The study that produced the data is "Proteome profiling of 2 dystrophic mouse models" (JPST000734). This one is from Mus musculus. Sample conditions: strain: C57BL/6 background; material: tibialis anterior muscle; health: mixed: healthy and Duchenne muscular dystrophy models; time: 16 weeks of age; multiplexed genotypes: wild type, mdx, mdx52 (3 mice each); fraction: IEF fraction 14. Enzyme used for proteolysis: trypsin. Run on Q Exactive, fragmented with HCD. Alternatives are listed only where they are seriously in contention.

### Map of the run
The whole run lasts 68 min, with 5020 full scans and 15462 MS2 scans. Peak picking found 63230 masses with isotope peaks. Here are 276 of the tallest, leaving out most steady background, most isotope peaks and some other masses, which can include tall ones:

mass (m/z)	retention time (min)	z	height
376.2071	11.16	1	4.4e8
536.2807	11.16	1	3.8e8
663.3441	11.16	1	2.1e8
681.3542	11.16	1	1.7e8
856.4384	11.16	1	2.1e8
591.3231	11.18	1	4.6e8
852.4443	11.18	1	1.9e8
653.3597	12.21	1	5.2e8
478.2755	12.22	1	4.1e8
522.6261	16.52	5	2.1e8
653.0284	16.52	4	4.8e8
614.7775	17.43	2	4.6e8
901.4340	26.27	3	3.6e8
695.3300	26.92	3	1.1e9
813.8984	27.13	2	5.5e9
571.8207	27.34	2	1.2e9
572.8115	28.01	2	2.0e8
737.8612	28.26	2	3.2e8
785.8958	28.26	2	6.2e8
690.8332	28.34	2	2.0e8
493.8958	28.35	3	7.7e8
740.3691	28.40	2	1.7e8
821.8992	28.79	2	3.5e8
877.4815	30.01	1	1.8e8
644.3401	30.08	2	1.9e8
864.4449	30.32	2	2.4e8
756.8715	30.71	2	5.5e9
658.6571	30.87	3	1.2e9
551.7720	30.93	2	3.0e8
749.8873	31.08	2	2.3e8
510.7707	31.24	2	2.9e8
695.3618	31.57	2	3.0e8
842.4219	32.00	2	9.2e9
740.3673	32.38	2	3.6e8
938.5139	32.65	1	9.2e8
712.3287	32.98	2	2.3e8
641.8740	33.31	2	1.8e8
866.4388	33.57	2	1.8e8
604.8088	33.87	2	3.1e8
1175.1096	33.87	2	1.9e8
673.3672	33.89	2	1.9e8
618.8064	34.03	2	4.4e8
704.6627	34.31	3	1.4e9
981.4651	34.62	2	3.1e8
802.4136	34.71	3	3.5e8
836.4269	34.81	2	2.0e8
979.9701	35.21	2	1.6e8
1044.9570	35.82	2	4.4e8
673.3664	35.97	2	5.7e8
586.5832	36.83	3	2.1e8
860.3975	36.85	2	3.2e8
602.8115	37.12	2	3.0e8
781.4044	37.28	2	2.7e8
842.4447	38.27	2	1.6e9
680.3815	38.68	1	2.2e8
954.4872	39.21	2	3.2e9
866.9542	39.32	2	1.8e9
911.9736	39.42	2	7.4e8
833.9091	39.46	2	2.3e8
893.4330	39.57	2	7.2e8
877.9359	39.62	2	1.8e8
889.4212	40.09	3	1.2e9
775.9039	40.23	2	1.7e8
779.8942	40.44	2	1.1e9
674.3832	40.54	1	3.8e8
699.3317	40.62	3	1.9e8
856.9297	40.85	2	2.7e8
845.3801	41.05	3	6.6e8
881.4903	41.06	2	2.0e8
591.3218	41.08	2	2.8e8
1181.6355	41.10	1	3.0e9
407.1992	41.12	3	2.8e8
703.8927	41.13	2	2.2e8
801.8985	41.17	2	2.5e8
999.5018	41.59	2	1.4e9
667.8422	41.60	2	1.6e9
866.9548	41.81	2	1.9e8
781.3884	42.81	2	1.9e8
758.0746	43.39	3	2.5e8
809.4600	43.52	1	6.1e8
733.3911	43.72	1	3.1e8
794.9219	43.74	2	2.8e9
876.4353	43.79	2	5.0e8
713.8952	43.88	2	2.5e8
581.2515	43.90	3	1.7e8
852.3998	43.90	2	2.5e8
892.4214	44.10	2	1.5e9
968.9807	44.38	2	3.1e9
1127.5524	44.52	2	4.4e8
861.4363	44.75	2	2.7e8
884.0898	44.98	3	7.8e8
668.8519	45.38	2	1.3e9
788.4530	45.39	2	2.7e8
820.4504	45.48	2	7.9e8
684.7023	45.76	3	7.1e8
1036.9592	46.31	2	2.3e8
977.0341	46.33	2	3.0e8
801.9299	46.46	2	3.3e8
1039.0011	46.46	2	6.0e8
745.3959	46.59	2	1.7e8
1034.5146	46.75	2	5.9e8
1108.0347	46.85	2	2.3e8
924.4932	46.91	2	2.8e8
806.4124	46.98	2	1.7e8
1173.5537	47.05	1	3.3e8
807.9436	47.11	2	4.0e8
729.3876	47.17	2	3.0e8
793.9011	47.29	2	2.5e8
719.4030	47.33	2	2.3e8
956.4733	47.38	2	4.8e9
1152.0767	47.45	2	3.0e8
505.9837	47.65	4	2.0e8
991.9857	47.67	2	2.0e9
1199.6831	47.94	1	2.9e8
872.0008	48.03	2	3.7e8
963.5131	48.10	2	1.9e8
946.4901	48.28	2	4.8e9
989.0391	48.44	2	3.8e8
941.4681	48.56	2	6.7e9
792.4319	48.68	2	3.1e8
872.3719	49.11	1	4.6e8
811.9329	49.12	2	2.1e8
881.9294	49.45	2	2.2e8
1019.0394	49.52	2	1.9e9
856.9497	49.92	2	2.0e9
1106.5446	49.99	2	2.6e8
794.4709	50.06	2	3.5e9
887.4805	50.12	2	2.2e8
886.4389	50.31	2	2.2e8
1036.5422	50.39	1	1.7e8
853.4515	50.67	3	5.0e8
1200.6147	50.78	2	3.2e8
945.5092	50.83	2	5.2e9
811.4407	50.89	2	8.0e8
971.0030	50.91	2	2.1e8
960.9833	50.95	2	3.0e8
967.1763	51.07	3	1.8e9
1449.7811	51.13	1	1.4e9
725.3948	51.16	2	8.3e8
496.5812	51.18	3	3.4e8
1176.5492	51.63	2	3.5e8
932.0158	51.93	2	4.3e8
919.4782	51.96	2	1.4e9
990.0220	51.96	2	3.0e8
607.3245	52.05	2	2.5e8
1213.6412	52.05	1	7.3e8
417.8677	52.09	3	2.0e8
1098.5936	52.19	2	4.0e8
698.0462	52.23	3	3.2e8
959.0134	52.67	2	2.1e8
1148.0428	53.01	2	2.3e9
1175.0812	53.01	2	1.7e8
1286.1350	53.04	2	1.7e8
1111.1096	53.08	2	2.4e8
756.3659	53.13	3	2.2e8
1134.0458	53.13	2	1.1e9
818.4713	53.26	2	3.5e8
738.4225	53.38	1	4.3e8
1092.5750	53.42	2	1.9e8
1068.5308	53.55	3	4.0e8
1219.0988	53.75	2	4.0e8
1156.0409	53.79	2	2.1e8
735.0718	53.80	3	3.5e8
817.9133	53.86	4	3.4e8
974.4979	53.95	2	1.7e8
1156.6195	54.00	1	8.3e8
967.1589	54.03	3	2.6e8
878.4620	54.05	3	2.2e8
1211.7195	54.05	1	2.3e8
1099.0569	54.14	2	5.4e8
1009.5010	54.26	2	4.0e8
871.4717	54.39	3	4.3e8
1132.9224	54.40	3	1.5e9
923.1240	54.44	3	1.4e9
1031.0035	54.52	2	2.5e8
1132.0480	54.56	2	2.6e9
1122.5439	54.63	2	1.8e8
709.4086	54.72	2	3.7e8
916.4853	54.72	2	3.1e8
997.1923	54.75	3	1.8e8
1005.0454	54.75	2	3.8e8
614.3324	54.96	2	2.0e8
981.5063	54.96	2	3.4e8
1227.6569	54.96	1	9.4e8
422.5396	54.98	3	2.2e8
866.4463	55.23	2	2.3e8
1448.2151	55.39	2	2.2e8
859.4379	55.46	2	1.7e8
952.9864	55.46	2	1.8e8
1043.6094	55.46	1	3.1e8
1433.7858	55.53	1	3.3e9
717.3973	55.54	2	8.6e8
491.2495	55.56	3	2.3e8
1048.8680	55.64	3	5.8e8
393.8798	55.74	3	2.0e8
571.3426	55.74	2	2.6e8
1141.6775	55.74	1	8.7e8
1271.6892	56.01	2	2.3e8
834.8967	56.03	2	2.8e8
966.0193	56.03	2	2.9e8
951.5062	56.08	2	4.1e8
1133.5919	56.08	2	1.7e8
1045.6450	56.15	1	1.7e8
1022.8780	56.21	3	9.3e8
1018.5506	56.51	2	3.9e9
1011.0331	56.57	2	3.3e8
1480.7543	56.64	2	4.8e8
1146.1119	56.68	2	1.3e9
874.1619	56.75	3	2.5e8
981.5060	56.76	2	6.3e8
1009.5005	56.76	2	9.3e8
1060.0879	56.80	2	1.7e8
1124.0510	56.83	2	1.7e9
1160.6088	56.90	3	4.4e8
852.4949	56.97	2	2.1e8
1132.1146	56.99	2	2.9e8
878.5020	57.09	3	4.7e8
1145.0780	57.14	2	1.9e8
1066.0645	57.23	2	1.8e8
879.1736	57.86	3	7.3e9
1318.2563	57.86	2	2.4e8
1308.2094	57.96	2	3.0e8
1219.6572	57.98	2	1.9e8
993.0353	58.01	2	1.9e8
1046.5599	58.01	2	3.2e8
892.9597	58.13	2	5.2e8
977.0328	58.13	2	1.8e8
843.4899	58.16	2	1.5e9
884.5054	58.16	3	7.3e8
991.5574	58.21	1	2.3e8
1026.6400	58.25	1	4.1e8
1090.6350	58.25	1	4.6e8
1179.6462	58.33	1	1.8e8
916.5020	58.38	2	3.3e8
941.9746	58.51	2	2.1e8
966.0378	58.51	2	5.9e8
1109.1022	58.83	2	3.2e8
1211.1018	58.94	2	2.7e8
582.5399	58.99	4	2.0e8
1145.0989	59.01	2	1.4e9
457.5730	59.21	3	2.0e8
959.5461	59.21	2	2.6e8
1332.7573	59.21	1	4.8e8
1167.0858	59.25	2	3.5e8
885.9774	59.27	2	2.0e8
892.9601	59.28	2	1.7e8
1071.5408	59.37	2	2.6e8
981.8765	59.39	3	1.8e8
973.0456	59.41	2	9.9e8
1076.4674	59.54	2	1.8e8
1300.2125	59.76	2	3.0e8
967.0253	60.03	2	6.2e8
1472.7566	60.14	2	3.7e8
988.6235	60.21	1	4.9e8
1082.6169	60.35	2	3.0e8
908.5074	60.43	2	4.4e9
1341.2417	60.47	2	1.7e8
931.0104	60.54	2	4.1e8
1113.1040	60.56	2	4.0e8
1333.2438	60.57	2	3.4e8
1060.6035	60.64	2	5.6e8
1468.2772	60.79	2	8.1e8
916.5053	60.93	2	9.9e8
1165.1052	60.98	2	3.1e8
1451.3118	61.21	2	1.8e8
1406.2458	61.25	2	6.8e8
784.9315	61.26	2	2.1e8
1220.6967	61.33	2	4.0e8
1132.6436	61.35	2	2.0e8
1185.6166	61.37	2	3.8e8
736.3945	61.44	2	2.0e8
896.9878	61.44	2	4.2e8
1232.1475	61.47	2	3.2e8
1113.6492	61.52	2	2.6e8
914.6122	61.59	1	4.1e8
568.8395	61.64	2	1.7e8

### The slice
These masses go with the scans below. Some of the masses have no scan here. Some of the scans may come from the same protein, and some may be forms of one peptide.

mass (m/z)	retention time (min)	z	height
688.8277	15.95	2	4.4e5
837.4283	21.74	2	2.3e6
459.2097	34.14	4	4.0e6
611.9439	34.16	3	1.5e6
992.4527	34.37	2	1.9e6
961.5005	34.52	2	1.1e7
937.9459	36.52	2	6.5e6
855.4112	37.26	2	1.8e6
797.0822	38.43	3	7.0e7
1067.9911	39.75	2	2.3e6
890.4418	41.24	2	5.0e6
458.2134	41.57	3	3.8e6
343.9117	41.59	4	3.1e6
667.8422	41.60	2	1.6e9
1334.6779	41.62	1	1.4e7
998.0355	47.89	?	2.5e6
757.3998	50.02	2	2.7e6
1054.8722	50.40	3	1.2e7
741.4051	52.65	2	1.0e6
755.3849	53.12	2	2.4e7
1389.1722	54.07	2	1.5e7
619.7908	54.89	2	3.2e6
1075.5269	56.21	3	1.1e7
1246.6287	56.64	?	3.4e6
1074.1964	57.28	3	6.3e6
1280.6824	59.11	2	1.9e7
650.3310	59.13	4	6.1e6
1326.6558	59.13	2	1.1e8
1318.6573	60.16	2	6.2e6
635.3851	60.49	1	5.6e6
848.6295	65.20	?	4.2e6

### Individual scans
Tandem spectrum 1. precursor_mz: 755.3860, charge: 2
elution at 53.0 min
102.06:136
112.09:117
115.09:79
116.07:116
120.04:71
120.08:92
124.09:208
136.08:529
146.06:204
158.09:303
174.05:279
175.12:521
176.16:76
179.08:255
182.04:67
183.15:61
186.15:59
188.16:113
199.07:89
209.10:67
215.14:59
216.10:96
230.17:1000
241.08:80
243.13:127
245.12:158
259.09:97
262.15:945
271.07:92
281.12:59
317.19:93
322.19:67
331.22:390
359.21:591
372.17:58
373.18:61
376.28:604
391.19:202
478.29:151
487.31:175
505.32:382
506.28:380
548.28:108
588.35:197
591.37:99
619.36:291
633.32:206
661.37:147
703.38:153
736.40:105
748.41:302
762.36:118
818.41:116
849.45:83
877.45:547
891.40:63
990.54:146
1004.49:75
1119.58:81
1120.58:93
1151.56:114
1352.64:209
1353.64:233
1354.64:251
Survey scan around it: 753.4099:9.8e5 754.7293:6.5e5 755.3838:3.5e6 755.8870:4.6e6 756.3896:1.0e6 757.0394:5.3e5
Peptide call: [TMT6plex]-EFLEELEESR
Reliability: almost certain
Marked peaks:
175.12	y_1
262.15	y_2
391.19	y_3
633.32	y_5
762.36	y_6
891.40	y_7
1004.49	y_8
1151.56	y_9
359.21	b_1
506.28	b_2
619.36	b_3
748.41	b_4
877.45	b_5
990.54	b_6
1119.58	b_7
158.09	y_1-NH3
245.12	y_2-NH3
373.18	y_3-H2O
331.22	a_1
478.29	a_2
591.37	a_3
849.45	a_5
215.14	LE-CO internal
241.08	EE-H2O internal
243.13	LE internal
259.09	EE internal
372.17	LEE internal
102.06	E immonium
112.09	R-NH3 immonium
120.08	F immonium
230.17	whole tag
1120.58	b_7 isotope

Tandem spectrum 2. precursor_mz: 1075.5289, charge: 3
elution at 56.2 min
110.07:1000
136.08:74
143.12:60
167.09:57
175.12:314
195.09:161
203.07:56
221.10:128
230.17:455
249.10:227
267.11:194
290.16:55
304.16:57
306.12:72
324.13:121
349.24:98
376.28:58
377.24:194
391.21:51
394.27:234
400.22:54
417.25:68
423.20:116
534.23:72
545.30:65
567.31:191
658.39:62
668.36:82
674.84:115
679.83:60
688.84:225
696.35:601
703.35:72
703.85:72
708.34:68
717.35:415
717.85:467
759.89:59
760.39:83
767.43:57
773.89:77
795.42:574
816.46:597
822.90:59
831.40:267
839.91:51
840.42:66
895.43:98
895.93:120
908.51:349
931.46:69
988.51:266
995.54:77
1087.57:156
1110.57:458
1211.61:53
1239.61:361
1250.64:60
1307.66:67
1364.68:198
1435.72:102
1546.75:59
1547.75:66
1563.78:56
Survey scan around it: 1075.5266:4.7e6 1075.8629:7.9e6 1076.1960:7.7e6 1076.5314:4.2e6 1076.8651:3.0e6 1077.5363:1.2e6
Peptide call: [TMT6plex]-FW[Trp->Kynurenin]EVISDEHGIDQAGGYVGDSALQLER
Reliability: highly likely
Marked peaks:
175.12	y_1
304.16	y_2
417.25	y_3
545.30	y_4
658.39	y_5
816.46	y_7
988.51	y_9
1087.57	y_10
1250.64	y_11
1307.66	y_12
1364.68	y_13
1435.72	y_14
1563.78	y_15
377.24	b_1
567.31	b_2
696.35	b_3
795.42	b_4
908.51	b_5
995.54	b_6
1110.57	b_7
1239.61	b_8
688.84	b_9 2+
717.35	b_10 2+
773.89	b_11 2+
831.40	b_12 2+
895.43	b_13 2+
400.22	y_3-NH3
679.83	b_9-H2O 2+
708.34	b_10-H2O 2+
349.24	a_1
668.36	a_3
767.43	a_4
1211.61	a_8
167.09	HG-CO internal
195.09	HG internal
203.07	SD internal
249.10	EH-H2O internal
267.11	EH internal
306.12	EHG-H2O internal
324.13	EHG internal
423.20	HGID internal
110.07	H immonium
136.08	Y immonium
230.17	whole tag
717.85	b_10 2+ isotope
895.93	b_13 2+ isotope

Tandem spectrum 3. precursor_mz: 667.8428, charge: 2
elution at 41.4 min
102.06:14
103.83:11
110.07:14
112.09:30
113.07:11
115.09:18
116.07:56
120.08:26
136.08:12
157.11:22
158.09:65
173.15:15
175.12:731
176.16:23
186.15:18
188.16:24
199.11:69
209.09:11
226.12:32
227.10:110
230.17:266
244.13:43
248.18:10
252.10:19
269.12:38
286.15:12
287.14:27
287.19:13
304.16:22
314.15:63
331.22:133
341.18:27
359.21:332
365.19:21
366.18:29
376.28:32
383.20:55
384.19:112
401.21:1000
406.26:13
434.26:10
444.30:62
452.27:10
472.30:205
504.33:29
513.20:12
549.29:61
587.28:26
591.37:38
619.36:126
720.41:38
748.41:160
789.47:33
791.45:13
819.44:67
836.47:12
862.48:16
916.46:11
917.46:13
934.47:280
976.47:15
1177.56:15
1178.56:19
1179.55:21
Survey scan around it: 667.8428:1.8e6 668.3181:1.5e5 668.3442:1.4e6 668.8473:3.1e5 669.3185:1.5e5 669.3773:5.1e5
Peptide call: [TMT6plex]-ELFEADPER
Reliability: almost certain
Marked peaks:
175.12	y_1
304.16	y_2
401.21	y_3
587.28	y_5
976.47	y_8
359.21	b_1
472.30	b_2
619.36	b_3
748.41	b_4
819.44	b_5
934.47	b_6
157.11	y_1-H2O
158.09	y_1-NH3
286.15	y_2-H2O
287.14	y_2-NH3
383.20	y_3-H2O
384.19	y_3-NH3
916.46	b_6-H2O
331.22	a_1
444.30	a_2
591.37	a_3
720.41	a_4
791.45	a_5
199.11	PE-CO internal
209.09	PE-H2O internal
227.10	PE internal
102.06	E immonium
112.09	R-NH3 immonium
120.08	F immonium
230.17	whole tag

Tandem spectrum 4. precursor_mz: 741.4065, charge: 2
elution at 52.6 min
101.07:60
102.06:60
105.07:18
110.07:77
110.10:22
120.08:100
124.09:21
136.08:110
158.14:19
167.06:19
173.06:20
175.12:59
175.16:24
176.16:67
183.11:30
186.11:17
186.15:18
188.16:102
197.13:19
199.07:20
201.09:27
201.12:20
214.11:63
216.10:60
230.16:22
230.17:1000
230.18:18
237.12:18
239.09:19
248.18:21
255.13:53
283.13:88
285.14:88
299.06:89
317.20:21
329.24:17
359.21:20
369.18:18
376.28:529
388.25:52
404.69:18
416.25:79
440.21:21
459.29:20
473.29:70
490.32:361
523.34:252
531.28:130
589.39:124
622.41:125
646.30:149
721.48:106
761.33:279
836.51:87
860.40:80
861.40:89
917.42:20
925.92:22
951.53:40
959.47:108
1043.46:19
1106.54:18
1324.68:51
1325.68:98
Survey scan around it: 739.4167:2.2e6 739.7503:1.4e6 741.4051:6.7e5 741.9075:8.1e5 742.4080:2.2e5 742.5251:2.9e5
Peptide call: [TMT6plex]-WDDDVVFK[TMT6plex]
Reliability: almost certain
Marked peaks:
376.28	y_1
523.34	y_2
622.41	y_3
721.48	y_4
836.51	y_5
951.53	y_6
416.25	b_1
531.28	b_2
646.30	b_3
761.33	b_4
860.40	b_5
959.47	b_6
1106.54	b_7
388.25	a_1
120.08	F immonium
230.17	whole tag

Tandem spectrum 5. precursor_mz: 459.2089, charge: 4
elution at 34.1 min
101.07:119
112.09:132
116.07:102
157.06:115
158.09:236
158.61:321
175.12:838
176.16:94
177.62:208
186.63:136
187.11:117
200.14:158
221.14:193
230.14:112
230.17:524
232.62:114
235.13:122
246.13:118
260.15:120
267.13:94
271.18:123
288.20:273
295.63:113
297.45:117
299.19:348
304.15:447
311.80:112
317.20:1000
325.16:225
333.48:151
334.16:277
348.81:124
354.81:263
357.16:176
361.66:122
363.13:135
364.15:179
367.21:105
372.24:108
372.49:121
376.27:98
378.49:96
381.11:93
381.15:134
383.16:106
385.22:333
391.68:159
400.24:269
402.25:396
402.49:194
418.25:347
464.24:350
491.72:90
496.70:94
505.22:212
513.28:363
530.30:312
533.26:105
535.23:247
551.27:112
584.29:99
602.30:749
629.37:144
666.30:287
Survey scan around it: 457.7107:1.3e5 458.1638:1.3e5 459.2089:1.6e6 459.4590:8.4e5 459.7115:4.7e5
Peptide call: [TMT6plex]-SM[Oxidation]SDVSAEDVQNLR plus a calcium ion in place of two protons (+37.947 Da), site not determined
Reliability: highly likely
Marked peaks:
175.12	y_1
288.20	y_2
402.25	y_3
530.30	y_4
629.37	y_5
391.68	y_6 2+
491.72	y_8 2+
535.23	y_9 2+
317.20	b_1
464.24	b_2
551.27	b_3
666.30	b_4
158.09	y_1-NH3
271.18	y_2-NH3
385.22	y_3-NH3
513.28	y_4-NH3
383.16	y_6-NH3 2+
400.24	b_2-CH4SO
533.26	b_3-H2O
602.30	b_4-CH4SO
381.11	D[Cation:Ca]VQ internal
101.07	Q immonium
112.09	R-NH3 immonium
230.17	whole tag

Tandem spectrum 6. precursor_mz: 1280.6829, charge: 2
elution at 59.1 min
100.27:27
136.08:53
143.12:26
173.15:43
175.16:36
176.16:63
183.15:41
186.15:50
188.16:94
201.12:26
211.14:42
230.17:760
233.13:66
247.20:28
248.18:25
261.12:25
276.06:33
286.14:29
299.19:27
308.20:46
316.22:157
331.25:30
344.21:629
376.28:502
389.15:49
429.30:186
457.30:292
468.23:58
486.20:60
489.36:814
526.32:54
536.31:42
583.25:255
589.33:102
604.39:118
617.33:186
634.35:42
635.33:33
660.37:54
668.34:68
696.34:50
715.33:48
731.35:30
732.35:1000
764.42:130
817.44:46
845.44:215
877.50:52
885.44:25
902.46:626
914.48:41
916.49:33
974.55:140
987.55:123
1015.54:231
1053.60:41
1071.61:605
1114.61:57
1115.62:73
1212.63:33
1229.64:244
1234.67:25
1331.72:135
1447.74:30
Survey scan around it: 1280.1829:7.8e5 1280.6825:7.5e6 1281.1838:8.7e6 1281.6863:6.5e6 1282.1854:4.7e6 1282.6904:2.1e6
Peptide call: [TMT6plex]-NLC[Carbamidomethyl]DLGIVDPYPPLC[Carbamidomethyl]DIK[TMT6plex]
Reliability: almost certain
Marked peaks:
376.28	y_1
489.36	y_2
604.39	y_3
764.42	y_4
877.50	y_5
974.55	y_6
1071.61	y_7
1234.67	y_8
1331.72	y_9
344.21	b_1
457.30	b_2
617.33	b_3
732.35	b_4
845.44	b_5
902.46	b_6
1015.54	b_7
1114.61	b_8
1229.64	b_9
1053.60	y_7-H2O
715.33	b_4-NH3
885.44	b_6-NH3
316.22	a_1
429.30	a_2
589.33	a_3
817.44	a_5
987.55	a_7
183.15	PL-CO internal
211.14	PL internal
233.13	PY-CO internal
261.12	PY internal
276.06	C[Carbamidomethyl]D internal
286.14	DLG internal
308.20	PPL internal
389.15	LC[Carbamidomethyl]D internal
468.23	PPLC[Carbamidomethyl] internal
486.20	PLC[Carbamidomethyl]D internal
583.25	PPLC[Carbamidomethyl]D internal
696.34	PPLC[Carbamidomethyl]DI internal
136.08	Y immonium
230.17	whole tag
1115.62	b_8 isotope

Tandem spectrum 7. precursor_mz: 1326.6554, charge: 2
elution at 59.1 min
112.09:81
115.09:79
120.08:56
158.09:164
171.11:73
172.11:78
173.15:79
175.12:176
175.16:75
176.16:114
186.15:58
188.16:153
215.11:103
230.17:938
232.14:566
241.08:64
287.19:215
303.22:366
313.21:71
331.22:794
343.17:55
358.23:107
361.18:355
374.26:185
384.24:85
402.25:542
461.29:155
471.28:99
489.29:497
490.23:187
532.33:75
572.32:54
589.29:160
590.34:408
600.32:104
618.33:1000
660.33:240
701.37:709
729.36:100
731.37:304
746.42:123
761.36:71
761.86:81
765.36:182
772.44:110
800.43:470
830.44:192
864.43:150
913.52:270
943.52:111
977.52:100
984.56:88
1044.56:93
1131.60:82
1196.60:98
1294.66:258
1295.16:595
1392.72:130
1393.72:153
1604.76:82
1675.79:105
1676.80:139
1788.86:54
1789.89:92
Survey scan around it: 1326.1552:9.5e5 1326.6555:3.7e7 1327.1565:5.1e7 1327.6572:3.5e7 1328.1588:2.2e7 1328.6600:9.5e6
Peptide call: [TMT6plex]-TASEM[Oxidation]VLAD[Dehydrated]DNFSTIVAAVEEGR
Reliability: about even
Could also be: [TMT6plex]-TASEM[Oxidation]VLADD[Dehydrated]NFSTIVAAVEEGR, about even
Marked peaks, taking the likeliest candidate:
175.12	y_1
232.14	y_2
361.18	y_3
490.23	y_4
589.29	y_5
660.33	y_6
731.37	y_7
830.44	y_8
943.52	y_9
1044.56	y_10
1131.60	y_11
1392.72	y_13
1604.76	y_15
1675.79	y_16
331.22	b_1
402.25	b_2
489.29	b_3
618.33	b_4
765.36	b_5
864.43	b_6
977.52	b_7
158.09	y_1-NH3
215.11	y_2-NH3
343.17	y_3-H2O
384.24	b_2-H2O
471.28	b_3-H2O
600.32	b_4-H2O
701.37	b_5-CH4SO
800.43	b_6-CH4SO
913.52	b_7-CH4SO
984.56	b_8-CH4SO
1196.60	b_10-CH4SO
303.22	a_1
374.26	a_2
461.29	a_3
590.34	a_4
1294.66	p-CH4SO 2+
171.11	VA internal
112.09	R-NH3 immonium
120.08	F immonium
230.17	whole tag
1295.16	p-CH4SO 2+ isotope
1393.72	y_13 isotope
1676.80	y_16 isotope

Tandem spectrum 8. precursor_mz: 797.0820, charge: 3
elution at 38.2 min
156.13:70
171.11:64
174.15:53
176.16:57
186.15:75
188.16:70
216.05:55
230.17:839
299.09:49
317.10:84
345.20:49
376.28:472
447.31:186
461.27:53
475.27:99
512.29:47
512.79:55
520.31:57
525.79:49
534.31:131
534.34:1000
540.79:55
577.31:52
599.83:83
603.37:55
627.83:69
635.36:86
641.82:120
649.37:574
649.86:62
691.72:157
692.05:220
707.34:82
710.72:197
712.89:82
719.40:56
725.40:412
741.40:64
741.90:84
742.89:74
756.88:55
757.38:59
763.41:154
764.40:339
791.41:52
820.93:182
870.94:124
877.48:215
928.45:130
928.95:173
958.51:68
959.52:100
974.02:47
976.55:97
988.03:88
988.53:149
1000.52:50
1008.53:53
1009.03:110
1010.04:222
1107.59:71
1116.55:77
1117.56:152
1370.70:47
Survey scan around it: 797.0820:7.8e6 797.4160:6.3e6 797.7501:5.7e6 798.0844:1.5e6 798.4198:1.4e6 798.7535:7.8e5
Peptide call: [TMT6plex]-DTPPK[Succinyl]REEMVLDDSAK[TMT6plex]
Reliability: more likely than not
Marked peaks:
376.28	y_1
447.31	y_2
534.34	y_3
649.37	y_4
764.40	y_5
877.48	y_6
976.55	y_7
1107.59	y_8
345.20	b_1
512.79	b_6 2+
577.31	b_7 2+
641.82	b_8 2+
707.34	b_9 2+
756.88	b_10 2+
870.94	b_12 2+
928.45	b_13 2+
959.52	y_7-NH3
791.41	p-NH3 3+
230.17	whole tag
757.38	b_10 2+ isotope
928.95	b_13 2+ isotope

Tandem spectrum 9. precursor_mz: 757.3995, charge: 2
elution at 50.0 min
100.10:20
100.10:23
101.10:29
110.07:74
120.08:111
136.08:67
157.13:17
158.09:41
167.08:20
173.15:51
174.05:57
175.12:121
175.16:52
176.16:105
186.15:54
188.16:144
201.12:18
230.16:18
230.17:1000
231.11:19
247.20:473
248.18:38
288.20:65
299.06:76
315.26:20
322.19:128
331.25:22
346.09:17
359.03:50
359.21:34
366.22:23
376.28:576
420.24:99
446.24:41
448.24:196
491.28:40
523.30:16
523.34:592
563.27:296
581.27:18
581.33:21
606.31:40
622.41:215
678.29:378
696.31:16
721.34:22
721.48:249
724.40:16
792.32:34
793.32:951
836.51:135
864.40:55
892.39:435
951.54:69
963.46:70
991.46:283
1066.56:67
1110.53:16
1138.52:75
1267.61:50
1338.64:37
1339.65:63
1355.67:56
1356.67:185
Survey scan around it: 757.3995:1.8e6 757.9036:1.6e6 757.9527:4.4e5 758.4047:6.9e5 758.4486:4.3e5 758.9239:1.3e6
Relative to scan 4, this peptide measures about 31.99 Da heavier. Recurring here: that scan's y_1, y_2, y_3, y_4, y_5 and y_6. Moved by the same mass: scan 4's b_1 to 448.24, b_2 to 563.27, b_3 to 678.29, b_4 to 793.32, b_5 to 892.39.
Peptide call: [TMT6plex]-W[Dioxidation]DDDVVFK[TMT6plex]
Reliability: highly likely
Marked peaks:
376.28	y_1
523.34	y_2
622.41	y_3
721.48	y_4
836.51	y_5
951.54	y_6
1066.56	y_7
448.24	b_1
563.27	b_2
678.29	b_3
793.32	b_4
892.39	b_5
991.46	b_6
1138.52	b_7
420.24	a_1
864.40	a_5
963.46	a_6
1110.53	a_7
346.09	DDD internal
120.08	F immonium
230.17	whole tag

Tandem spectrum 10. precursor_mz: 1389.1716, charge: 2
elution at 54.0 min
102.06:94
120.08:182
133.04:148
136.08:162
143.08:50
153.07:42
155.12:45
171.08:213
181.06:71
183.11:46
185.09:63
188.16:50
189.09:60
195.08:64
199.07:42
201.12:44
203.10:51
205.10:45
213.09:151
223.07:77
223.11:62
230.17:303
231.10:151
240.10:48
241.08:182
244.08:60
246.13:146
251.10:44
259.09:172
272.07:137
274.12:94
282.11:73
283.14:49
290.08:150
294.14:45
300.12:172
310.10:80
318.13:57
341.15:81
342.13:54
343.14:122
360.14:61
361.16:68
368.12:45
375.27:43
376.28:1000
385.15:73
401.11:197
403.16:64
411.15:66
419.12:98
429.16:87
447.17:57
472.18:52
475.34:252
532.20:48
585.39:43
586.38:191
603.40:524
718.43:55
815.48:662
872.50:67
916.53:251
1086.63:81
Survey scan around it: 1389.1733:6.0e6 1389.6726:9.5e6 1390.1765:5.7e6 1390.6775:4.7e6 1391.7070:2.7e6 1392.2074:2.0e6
Peptide call: STEEC[Carbamidomethyl]LSYFGVSETTGLTPDQVK[TMT6plex]
Reliability: highly likely
Marked peaks:
376.28	y_1
475.34	y_2
603.40	y_3
718.43	y_4
815.48	y_5
916.53	y_6
1086.63	y_8
189.09	b_2
318.13	b_3
447.17	b_4
585.39	y_3-H2O
586.38	y_3-NH3
171.08	b_2-H2O
300.12	b_3-H2O
429.16	b_4-H2O
183.11	LS-H2O internal
185.09	PD-CO internal
201.12	LS internal
203.10	TT internal
205.10	FG internal
213.09	PD internal
223.11	SY-CO internal
231.10	TE internal
241.08	EE-H2O internal
246.13	C[Carbamidomethyl]L-CO internal
251.10	SY internal
259.09	EE internal
272.07	EC[Carbamidomethyl]-H2O internal
274.12	C[Carbamidomethyl]L internal
290.08	EC[Carbamidomethyl] internal
341.15	PDQ internal
342.13	TEE-H2O internal
343.14	C[Carbamidomethyl]LS-H2O internal
360.14	TEE internal
361.16	C[Carbamidomethyl]LS internal
385.15	EC[Carbamidomethyl]L-H2O internal
401.11	EEC[Carbamidomethyl]-H2O internal
403.16	EC[Carbamidomethyl]L internal
419.12	EEC[Carbamidomethyl] internal
102.06	E immonium
120.08	F immonium
133.04	C(cam) immonium
136.08	Y immonium
230.17	whole tag

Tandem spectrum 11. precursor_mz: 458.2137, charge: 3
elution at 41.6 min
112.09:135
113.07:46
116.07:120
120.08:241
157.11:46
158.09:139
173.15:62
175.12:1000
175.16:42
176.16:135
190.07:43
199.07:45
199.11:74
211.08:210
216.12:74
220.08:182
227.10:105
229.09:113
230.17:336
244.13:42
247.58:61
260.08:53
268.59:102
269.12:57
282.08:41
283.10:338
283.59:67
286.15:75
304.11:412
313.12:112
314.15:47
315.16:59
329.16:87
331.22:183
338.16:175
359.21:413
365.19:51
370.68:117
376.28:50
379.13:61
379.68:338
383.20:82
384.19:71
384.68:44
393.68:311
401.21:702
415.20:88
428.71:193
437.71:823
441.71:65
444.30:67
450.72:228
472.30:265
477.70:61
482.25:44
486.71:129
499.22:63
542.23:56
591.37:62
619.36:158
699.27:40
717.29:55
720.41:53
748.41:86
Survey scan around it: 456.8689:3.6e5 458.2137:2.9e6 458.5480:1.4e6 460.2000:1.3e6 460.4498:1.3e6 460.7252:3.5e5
Against scan 3, this peptide measures about 37.95 Da heavier. The peaks in common include scan 3's b_1, b_2, b_3, b_4, y_1 and y_3.
Peptide call: [TMT6plex]-ELFEADPER + a calcium ion in place of two protons (+37.947 Da) (site open)
Reliability: highly likely
Marked peaks:
175.12	y_1
401.21	y_3
313.12	y_5 2+
359.21	b_1
472.30	b_2
619.36	b_3
748.41	b_4
157.11	y_1-H2O
158.09	y_1-NH3
286.15	y_2-H2O
383.20	y_3-H2O
384.19	y_3-NH3
268.59	y_4-H2O 2+
304.11	y_5-H2O 2+
331.22	a_1
444.30	a_2
591.37	a_3
720.41	a_4
199.11	PE-CO internal
227.10	PE internal
112.09	R-NH3 immonium
120.08	F immonium
230.17	whole tag

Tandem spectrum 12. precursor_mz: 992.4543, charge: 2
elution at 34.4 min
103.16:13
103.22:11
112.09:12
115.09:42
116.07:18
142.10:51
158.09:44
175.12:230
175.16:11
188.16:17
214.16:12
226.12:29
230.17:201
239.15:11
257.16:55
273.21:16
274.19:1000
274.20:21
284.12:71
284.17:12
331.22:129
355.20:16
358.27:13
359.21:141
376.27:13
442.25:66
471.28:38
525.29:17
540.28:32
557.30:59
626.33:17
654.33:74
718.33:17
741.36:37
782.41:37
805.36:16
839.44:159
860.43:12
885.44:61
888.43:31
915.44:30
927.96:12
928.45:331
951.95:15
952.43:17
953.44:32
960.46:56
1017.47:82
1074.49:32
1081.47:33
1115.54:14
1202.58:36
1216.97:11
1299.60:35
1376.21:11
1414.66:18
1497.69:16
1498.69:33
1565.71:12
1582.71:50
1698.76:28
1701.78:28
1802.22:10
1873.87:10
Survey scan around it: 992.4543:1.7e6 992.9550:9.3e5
Peptide call: [TMT6plex]-EM[Oxidation]M[Oxidation]ESFEGPQPADVR
Reliability: almost certain
Marked peaks:
175.12	y_1
274.19	y_2
557.30	y_5
782.41	y_7
839.44	y_8
1115.54	y_10
1202.58	y_11
359.21	b_1
158.09	y_1-NH3
257.16	y_2-NH3
540.28	y_5-NH3
1414.66	y_13-CH4SO
442.25	b_2-CH4SO
718.33	b_4-CH4SO
805.36	b_5-CH4SO
952.43	b_6-CH4SO
1081.47	b_7-CH4SO
331.22	a_1
960.46	p-CH4SO 2+
226.12	PQ internal
284.12	EGP internal
112.09	R-NH3 immonium
230.17	whole tag

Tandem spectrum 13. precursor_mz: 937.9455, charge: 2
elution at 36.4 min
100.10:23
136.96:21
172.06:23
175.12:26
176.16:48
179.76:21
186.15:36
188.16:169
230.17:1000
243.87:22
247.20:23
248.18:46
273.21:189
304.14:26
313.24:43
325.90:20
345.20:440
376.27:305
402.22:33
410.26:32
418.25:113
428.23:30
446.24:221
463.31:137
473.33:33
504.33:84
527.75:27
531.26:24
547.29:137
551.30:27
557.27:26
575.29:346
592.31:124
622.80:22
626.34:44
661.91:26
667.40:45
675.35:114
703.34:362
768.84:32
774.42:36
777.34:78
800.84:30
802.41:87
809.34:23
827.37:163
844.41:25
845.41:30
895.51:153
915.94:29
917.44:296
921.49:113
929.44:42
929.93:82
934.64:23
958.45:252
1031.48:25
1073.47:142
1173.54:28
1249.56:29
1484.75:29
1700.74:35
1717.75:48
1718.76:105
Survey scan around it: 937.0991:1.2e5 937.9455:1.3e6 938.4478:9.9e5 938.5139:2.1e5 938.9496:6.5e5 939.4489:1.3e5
Peptide call: none found

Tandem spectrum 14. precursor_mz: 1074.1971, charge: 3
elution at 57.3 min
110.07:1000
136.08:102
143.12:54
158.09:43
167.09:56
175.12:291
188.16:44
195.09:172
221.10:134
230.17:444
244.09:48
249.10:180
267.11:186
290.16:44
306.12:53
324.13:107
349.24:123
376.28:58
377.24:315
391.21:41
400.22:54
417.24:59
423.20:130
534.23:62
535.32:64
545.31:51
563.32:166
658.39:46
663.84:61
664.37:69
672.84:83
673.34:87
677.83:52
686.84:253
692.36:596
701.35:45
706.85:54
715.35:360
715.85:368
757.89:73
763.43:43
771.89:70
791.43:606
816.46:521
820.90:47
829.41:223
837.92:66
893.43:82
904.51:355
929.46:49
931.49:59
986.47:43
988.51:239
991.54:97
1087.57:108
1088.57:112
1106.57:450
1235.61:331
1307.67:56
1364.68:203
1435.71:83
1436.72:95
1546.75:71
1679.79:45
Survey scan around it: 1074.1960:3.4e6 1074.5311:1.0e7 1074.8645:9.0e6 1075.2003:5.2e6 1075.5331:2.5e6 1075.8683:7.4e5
Compared with scan 2, the neutral mass is about 4.00 Da lighter. The peaks in common include that scan's y_4, y_5, y_7, y_9, y_10, y_12, y_13 and y_14. Moved by the same mass: scan 2's b_2 to 563.32, b_3 to 692.36, b_4 to 791.43, b_5 to 904.51, b_6 to 991.54.
Peptide call: [TMT6plex]-FWEVISDEHGIDQAGGYVGDSALQLER
Reliability: almost certain
Marked peaks:
175.12	y_1
417.24	y_3
545.31	y_4
658.39	y_5
816.46	y_7
931.49	y_8
988.51	y_9
1087.57	y_10
1307.67	y_12
1364.68	y_13
1435.71	y_14
377.24	b_1
563.32	b_2
692.36	b_3
791.43	b_4
904.51	b_5
991.54	b_6
1106.57	b_7
1235.61	b_8
686.84	b_9 2+
715.35	b_10 2+
771.89	b_11 2+
829.41	b_12 2+
893.43	b_13 2+
158.09	y_1-NH3
400.22	y_3-NH3
1546.75	y_15-NH3
677.83	b_9-H2O 2+
349.24	a_1
535.32	a_2
664.37	a_3
763.43	a_4
167.09	HG-CO internal
195.09	HG internal
244.09	DQ internal
249.10	EH-H2O internal
267.11	EH internal
306.12	EHG-H2O internal
324.13	EHG internal
423.20	HGID internal
110.07	H immonium
136.08	Y immonium
230.17	whole tag
715.85	b_10 2+ isotope
1088.57	y_10 isotope
1436.72	y_14 isotope

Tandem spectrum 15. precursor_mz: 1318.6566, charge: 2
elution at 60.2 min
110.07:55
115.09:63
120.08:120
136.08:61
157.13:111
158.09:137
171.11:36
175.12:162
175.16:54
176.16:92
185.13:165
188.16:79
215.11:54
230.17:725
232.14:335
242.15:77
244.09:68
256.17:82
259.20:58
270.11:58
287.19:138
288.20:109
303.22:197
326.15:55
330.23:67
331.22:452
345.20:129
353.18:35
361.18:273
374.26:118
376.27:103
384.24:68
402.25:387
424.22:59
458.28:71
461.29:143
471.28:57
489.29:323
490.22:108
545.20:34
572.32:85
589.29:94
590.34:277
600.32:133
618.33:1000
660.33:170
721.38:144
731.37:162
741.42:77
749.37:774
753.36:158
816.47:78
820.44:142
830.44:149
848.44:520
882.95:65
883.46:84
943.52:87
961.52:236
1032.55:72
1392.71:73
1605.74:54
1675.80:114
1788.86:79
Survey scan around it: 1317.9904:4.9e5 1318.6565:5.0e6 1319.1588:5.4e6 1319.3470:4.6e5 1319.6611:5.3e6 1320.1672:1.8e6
Peptide call: [TMT6plex]-TASEMVLAD[Dehydrated]DNFSTIVAAVEEGR
Reliability: about even
Could also be: [TMT6plex]-TASEMVLADD[Dehydrated]NFSTIVAAVEEGR, about even
Marked peaks, taking the likeliest candidate:
175.12	y_1
232.14	y_2
361.18	y_3
490.22	y_4
589.29	y_5
660.33	y_6
731.37	y_7
830.44	y_8
943.52	y_9
1392.71	y_13
1675.80	y_16
331.22	b_1
402.25	b_2
489.29	b_3
618.33	b_4
749.37	b_5
848.44	b_6
961.52	b_7
1032.55	b_8
158.09	y_1-NH3
215.11	y_2-NH3
384.24	b_2-H2O
471.28	b_3-H2O
600.32	b_4-H2O
303.22	a_1
374.26	a_2
461.29	a_3
590.34	a_4
721.38	a_5
820.44	a_6
157.13	LA-CO internal
171.11	VA internal
185.13	LA internal
242.15	VAA internal
120.08	F immonium
230.17	whole tag

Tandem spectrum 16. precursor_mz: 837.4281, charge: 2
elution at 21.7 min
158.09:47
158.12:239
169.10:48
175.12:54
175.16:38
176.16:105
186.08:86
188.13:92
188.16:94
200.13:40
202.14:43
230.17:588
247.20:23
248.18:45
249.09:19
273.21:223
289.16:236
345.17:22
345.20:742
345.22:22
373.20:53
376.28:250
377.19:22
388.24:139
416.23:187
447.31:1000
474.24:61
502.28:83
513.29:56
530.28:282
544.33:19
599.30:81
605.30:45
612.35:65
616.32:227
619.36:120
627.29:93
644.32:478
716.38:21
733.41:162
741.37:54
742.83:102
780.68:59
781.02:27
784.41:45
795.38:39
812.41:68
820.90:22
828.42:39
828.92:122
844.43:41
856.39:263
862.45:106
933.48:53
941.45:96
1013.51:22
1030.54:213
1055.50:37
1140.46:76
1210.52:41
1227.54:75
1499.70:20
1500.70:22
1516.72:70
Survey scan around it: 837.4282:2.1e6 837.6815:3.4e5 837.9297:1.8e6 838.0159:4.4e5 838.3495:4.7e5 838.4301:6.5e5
Peptide call: [TMT6plex]-DANNPAENGDAK[TMT6plex]
Reliability: almost certain
Marked peaks:
376.28	y_1
447.31	y_2
619.36	y_4
733.41	y_5
862.45	y_6
933.48	y_7
1030.54	y_8
345.20	b_1
416.23	b_2
530.28	b_3
644.32	b_4
741.37	b_5
812.41	b_6
941.45	b_7
1055.50	b_8
1227.54	b_10
544.33	y_3-H2O
716.38	y_5-NH3
844.43	y_6-H2O
1013.51	y_8-NH3
627.29	b_4-NH3
795.38	b_6-NH3
1210.52	b_10-NH3
388.24	a_2
502.28	a_3
616.32	a_4
784.41	a_6
828.42	p-H2O 2+
828.92	p-NH3 2+
169.10	PA internal
230.17	whole tag

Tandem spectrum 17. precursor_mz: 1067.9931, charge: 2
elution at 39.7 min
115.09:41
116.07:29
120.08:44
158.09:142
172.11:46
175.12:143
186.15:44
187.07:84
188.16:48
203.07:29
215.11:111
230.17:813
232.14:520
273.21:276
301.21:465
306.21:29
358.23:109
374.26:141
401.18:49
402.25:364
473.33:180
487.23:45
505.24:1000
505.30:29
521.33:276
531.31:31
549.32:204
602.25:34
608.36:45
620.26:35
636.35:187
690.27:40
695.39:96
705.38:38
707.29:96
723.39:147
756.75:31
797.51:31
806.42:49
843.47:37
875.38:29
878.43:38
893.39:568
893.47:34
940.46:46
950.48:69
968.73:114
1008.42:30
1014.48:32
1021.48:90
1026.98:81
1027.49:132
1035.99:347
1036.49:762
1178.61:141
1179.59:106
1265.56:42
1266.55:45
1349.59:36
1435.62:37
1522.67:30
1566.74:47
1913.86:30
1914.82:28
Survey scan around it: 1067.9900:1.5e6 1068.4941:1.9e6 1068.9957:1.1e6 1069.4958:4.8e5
Peptide call: [TMT6plex]-ATFSSM[Oxidation]SGLDSVSDSGEGR
Reliability: almost certain
Marked peaks:
175.12	y_1
232.14	y_2
505.24	y_5
620.26	y_6
707.29	y_7
893.39	y_9
1008.42	y_10
1265.56	y_13
301.21	b_1
402.25	b_2
549.32	b_3
636.35	b_4
723.39	b_5
1014.48	b_8
158.09	y_1-NH3
215.11	y_2-NH3
401.18	y_4-NH3
487.23	y_5-H2O
602.25	y_6-H2O
690.27	y_7-NH3
875.38	y_9-H2O
1435.62	y_15-CH4SO
1522.67	y_16-CH4SO
531.31	b_3-H2O
705.38	b_5-H2O
806.42	b_6-CH4SO
950.48	b_8-CH4SO
1566.74	b_14-CH4SO
273.21	a_1
374.26	a_2
521.33	a_3
608.36	a_4
695.39	a_5
1035.99	p-CH4SO 2+
187.07	GE internal
203.07	DS internal
120.08	F immonium
230.17	whole tag
1036.49	p-CH4SO 2+ isotope
1266.55	y_13 isotope

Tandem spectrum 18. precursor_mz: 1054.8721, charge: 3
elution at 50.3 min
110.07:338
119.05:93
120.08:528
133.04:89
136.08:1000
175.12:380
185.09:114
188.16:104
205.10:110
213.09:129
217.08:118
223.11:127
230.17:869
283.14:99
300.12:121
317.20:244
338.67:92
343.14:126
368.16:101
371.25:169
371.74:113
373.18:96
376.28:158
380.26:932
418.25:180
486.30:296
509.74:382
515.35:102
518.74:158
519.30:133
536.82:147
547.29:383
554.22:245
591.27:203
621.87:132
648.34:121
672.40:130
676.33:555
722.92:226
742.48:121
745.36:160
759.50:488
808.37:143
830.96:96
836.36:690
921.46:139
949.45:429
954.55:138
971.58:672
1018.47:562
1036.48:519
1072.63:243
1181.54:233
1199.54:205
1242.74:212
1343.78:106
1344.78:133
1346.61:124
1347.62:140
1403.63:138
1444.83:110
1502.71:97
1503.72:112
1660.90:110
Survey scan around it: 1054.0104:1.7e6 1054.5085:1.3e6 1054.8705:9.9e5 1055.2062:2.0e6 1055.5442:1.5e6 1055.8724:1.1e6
Peptide call: [TMT6plex]-STEEC[Carbamidomethyl]LSYFGVSETTGLTPDQVK[TMT6plex]R
Reliability: almost certain
Marked peaks:
175.12	y_1
759.50	y_4
380.26	y_4 2+
971.58	y_6
486.30	y_6 2+
1072.63	y_7
536.82	y_7 2+
1242.74	y_9
621.87	y_9 2+
1343.78	y_10
672.40	y_10 2+
1444.83	y_11
722.92	y_11 2+
1660.90	y_13
830.96	y_13 2+
317.20	b_1
418.25	b_2
547.29	b_3
676.33	b_4
836.36	b_5
949.45	b_6
1036.48	b_7
1199.54	b_8
1346.61	b_9
1403.63	b_10
1502.71	b_11
515.35	y_2-NH3
742.48	y_4-NH3
371.74	y_4-NH3 2+
954.55	y_6-NH3
1018.47	b_7-H2O
1181.54	b_8-H2O
519.30	a_3
648.34	a_4
808.37	a_5
921.46	a_6
185.09	PD-CO internal
205.10	FG internal
213.09	PD internal
217.08	SE internal
368.16	YFG internal
120.08	F immonium
133.04	C(cam) immonium
136.08	Y immonium
230.17	whole tag
1344.78	y_10 isotope
1347.62	b_9 isotope

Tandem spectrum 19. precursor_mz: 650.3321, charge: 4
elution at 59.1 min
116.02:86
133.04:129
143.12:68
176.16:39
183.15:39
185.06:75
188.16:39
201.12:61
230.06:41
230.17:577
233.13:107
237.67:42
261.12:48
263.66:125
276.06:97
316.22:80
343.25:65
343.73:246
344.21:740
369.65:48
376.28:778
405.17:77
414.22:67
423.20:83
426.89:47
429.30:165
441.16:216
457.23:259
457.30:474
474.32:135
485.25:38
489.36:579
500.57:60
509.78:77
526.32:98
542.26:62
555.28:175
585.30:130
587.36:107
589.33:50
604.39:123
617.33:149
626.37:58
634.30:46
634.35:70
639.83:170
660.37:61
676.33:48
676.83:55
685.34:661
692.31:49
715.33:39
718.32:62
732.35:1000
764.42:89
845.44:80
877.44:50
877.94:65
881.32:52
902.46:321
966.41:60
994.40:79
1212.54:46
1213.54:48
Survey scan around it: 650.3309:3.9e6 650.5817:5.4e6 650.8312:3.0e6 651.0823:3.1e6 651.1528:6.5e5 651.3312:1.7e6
Peptide call: no confident match

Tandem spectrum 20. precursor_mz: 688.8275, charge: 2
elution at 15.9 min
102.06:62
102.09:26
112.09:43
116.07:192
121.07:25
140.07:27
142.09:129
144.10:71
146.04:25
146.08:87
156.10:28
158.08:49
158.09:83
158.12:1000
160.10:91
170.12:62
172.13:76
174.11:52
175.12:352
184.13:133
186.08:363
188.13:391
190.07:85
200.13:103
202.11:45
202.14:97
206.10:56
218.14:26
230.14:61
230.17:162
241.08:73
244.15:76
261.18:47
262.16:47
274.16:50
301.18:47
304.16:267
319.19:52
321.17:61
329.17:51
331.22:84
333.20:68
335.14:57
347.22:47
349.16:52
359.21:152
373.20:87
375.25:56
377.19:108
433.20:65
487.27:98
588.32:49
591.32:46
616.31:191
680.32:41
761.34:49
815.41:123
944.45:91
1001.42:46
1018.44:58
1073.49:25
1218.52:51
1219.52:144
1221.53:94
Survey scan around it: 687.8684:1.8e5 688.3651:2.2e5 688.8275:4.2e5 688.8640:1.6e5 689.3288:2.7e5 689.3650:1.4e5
Peptide call: [TMT6plex]-EQEAQEEER
Reliability: almost certain
Marked peaks:
175.12	y_1
304.16	y_2
433.20	y_3
761.34	y_6
1018.44	y_8
359.21	b_1
487.27	b_2
616.31	b_3
815.41	b_5
944.45	b_6
1073.49	b_7
158.09	y_1-NH3
1001.42	y_8-NH3
331.22	a_1
588.32	a_3
680.32	p-NH3 2+
102.06	E immonium
112.09	R-NH3 immonium
230.17	whole tag

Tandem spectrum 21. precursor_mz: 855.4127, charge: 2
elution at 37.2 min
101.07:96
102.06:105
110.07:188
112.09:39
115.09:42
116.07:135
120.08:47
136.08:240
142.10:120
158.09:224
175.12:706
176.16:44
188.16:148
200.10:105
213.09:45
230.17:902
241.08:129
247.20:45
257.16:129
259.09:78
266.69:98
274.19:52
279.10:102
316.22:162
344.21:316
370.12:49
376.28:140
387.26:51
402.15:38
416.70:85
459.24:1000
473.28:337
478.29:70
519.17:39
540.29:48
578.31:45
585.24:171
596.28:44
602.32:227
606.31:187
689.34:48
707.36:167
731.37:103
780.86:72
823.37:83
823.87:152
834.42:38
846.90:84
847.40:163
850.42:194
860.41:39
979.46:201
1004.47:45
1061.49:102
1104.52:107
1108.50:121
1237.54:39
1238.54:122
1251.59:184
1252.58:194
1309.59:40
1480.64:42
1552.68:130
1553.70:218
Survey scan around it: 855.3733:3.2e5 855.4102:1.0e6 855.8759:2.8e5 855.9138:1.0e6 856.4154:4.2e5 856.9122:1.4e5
Peptide call: [TMT6plex]-NDFTE[Methyl]EEEAQVR
Reliability: highly likely
Marked peaks:
175.12	y_1
274.19	y_2
473.28	y_4
602.32	y_5
731.37	y_6
860.41	y_7
1104.52	y_9
1251.59	y_10
344.21	b_1
459.24	b_2
606.31	b_3
707.36	b_4
850.42	b_5
979.46	b_6
1108.50	b_7
1237.54	b_8
158.09	y_1-NH3
257.16	y_2-NH3
689.34	b_4-H2O
316.22	a_1
578.31	a_3
846.90	p-NH3 2+
200.10	AQ internal
241.08	EE-H2O internal
259.09	EE internal
402.15	E[Methyl]EE internal
101.07	Q immonium
102.06	E immonium
112.09	R-NH3 immonium
120.08	F immonium
230.17	whole tag
847.40	p-NH3 2+ isotope
1252.58	y_10 isotope

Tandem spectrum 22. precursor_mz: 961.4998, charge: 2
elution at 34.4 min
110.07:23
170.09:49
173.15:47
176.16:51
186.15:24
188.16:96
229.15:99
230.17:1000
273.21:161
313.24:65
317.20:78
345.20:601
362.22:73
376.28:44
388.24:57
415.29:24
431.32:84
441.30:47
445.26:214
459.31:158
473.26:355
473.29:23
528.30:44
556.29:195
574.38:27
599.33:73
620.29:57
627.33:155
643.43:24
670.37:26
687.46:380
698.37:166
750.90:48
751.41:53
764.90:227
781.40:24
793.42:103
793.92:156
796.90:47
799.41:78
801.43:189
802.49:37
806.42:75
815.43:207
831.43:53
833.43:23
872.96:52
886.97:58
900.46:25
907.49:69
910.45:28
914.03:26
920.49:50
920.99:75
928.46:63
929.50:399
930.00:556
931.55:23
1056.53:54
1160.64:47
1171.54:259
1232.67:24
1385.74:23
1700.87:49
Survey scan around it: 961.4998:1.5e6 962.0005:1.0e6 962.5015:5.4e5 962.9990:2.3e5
Peptide call: [TMT6plex]-DQM[Oxidation]AATEQDK[TMT6plex]TPL
Reliability: almost certain
Marked peaks:
229.15	y_2
687.46	y_4
802.49	y_5
1160.64	y_8
345.20	b_1
473.26	b_2
620.29	b_3
796.90	b_10 2+
556.29	b_3-CH4SO
627.33	b_4-CH4SO
698.37	b_5-CH4SO
799.41	b_6-CH4SO
928.46	b_7-CH4SO
1171.54	b_9-CH4SO
317.20	a_1
445.26	a_2
929.50	p-CH4SO 2+
230.17	whole tag
930.00	p-CH4SO 2+ isotope

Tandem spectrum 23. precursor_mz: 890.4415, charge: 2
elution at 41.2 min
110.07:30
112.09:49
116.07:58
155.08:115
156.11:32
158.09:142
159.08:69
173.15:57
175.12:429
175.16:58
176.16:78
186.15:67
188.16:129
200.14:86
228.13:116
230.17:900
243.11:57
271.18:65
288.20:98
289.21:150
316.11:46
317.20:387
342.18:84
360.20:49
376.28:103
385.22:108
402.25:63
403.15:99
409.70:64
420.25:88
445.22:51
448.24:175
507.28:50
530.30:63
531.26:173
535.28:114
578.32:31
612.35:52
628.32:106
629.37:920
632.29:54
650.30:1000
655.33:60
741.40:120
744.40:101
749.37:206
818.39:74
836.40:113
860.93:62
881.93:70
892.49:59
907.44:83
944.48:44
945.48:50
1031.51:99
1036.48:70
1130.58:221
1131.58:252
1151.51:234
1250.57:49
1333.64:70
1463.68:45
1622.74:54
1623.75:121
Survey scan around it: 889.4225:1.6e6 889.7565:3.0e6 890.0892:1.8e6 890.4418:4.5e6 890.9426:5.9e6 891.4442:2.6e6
Relative to scan 5, this peptide measures about 53.94 Da lighter. Recurring here: that scan's b_1, y_1, y_2, y_3, y_4 and y_5.
Peptide call: [TMT6plex]-SMSDVSAEDVQNLR
Reliability: almost certain
Marked peaks:
175.12	y_1
288.20	y_2
402.25	y_3
530.30	y_4
629.37	y_5
744.40	y_6
944.48	y_8
1031.51	y_9
1130.58	y_10
1463.68	y_13
317.20	b_1
448.24	b_2
535.28	b_3
650.30	b_4
749.37	b_5
836.40	b_6
907.44	b_7
1036.48	b_8
1151.51	b_9
1250.57	b_10
158.09	y_1-NH3
271.18	y_2-NH3
385.22	y_3-NH3
612.35	y_5-NH3
632.29	b_4-H2O
818.39	b_6-H2O
289.21	a_1
420.25	a_2
507.28	a_3
881.93	p-NH3 2+
159.08	SA internal
200.14	VQ-CO internal
228.13	VQ internal
243.11	QN internal
316.11	AED internal
342.18	VQN internal
403.15	SAED internal
112.09	R-NH3 immonium
230.17	whole tag
945.48	y_8 isotope
1131.58	y_10 isotope
Likely also present: [TMT6plex]-DADPLVTGAPGAPM[Oxidation]DLQC[Carbamidomethyl]HDANR, charge 3, m/z 889.42; its peaks: y_3 360.20, b_3 531.26, b_4 628.32, b_5 741.40

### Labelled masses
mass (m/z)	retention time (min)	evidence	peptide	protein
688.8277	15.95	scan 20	[TMT6plex]-EQEAQEEER	Lmo7
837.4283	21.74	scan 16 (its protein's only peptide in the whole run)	[TMT6plex]-DANNPAENGDAK[TMT6plex]	Hmgn2 (rests on one peptide)
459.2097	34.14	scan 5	[TMT6plex]-SM[Oxidation]SDVSAEDVQNLR, carrying a calcium ion in place of two protons (+37.947 Da) at an undetermined site	Lmo7
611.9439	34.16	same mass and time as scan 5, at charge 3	[TMT6plex]-SM[Oxidation]SDVSAEDVQNLR with a calcium ion in place of two protons (+37.947 Da); the site is not settled	Lmo7
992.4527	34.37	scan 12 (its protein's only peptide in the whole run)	[TMT6plex]-EM[Oxidation]M[Oxidation]ESFEGPQPADVR	Rbm5 (rests on one peptide)
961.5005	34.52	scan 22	[TMT6plex]-DQM[Oxidation]AATEQDK[TMT6plex]TPL	Atp2a1
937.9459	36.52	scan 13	unknown	-
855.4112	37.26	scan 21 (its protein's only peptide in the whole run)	[TMT6plex]-NDFTE[Methyl]EEEAQVR	Skp1 (rests on one peptide)
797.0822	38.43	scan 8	[TMT6plex]-DTPPK[Succinyl]REEMVLDDSAK[TMT6plex] (uncertain)	Atp2a1, if the peptide is right
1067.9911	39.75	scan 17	[TMT6plex]-ATFSSM[Oxidation]SGLDSVSDSGEGR	Lmo7
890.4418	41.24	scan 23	[TMT6plex]-SMSDVSAEDVQNLR	Lmo7
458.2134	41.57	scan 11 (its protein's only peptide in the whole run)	[TMT6plex]-ELFEADPER + a calcium ion in place of two protons (+37.947 Da) (site open)	Gpi (rests on one peptide)
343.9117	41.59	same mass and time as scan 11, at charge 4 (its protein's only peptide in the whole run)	[TMT6plex]-ELFEADPER + a calcium ion in place of two protons (+37.947 Da) (site open)	Gpi (rests on one peptide)
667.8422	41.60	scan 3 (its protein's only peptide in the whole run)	[TMT6plex]-ELFEADPER	Gpi (rests on one peptide)
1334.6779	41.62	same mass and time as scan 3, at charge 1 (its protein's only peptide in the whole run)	[TMT6plex]-ELFEADPER	Gpi (rests on one peptide)
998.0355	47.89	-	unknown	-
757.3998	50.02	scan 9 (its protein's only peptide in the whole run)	[TMT6plex]-W[Dioxidation]DDDVVFK[TMT6plex]	Cwc15 (rests on one peptide)
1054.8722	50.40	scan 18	[TMT6plex]-STEEC[Carbamidomethyl]LSYFGVSETTGLTPDQVK[TMT6plex]R	Atp2a1
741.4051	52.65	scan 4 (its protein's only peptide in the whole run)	[TMT6plex]-WDDDVVFK[TMT6plex]	Cwc15 (rests on one peptide)
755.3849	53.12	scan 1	[TMT6plex]-EFLEELEESR	Sptb
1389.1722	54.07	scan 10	STEEC[Carbamidomethyl]LSYFGVSETTGLTPDQVK[TMT6plex]	Atp2a1
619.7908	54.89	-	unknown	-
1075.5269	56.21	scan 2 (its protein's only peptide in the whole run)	[TMT6plex]-FW[Trp->Kynurenin]EVISDEHGIDQAGGYVGDSALQLER	Tubb6 (rests on one peptide)
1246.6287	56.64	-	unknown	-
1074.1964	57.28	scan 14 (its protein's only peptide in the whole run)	[TMT6plex]-FWEVISDEHGIDQAGGYVGDSALQLER	Tubb6 (rests on one peptide)
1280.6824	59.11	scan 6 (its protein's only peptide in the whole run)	[TMT6plex]-NLC[Carbamidomethyl]DLGIVDPYPPLC[Carbamidomethyl]DIK[TMT6plex]	Metap2 (rests on one peptide)
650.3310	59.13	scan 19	unknown	-
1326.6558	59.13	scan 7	[TMT6plex]-TASEM[Oxidation]VLAD[Dehydrated]DNFSTIVAAVEEGR (site uncertain)	Atp2a1 (or a close relative)
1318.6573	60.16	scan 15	[TMT6plex]-TASEMVLAD[Dehydrated]DNFSTIVAAVEEGR (site uncertain)	Atp2a1 (or a close relative)
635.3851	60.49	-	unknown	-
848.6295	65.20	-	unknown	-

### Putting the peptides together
- Scans 5, 17, 20 and 23: 3 peptides of LIM domain only 7 (Lmo7, A0AAQ4VMW3). These scans cover residues 652-665, 1000-1018 and 1357-1365 of its 1713 residues.
- Scans 7, 10, 15, 18 and 22: 4 peptides of Sarcoplasmic/endoplasmic reticulum calcium ATPase 1 (Atp2a1, Q8R429). These scans cover residues 8-31, 237-249 and 729-751 of its 994 residues. 1 of the peptides could also come from a close relative. Scan 8 may belong here too.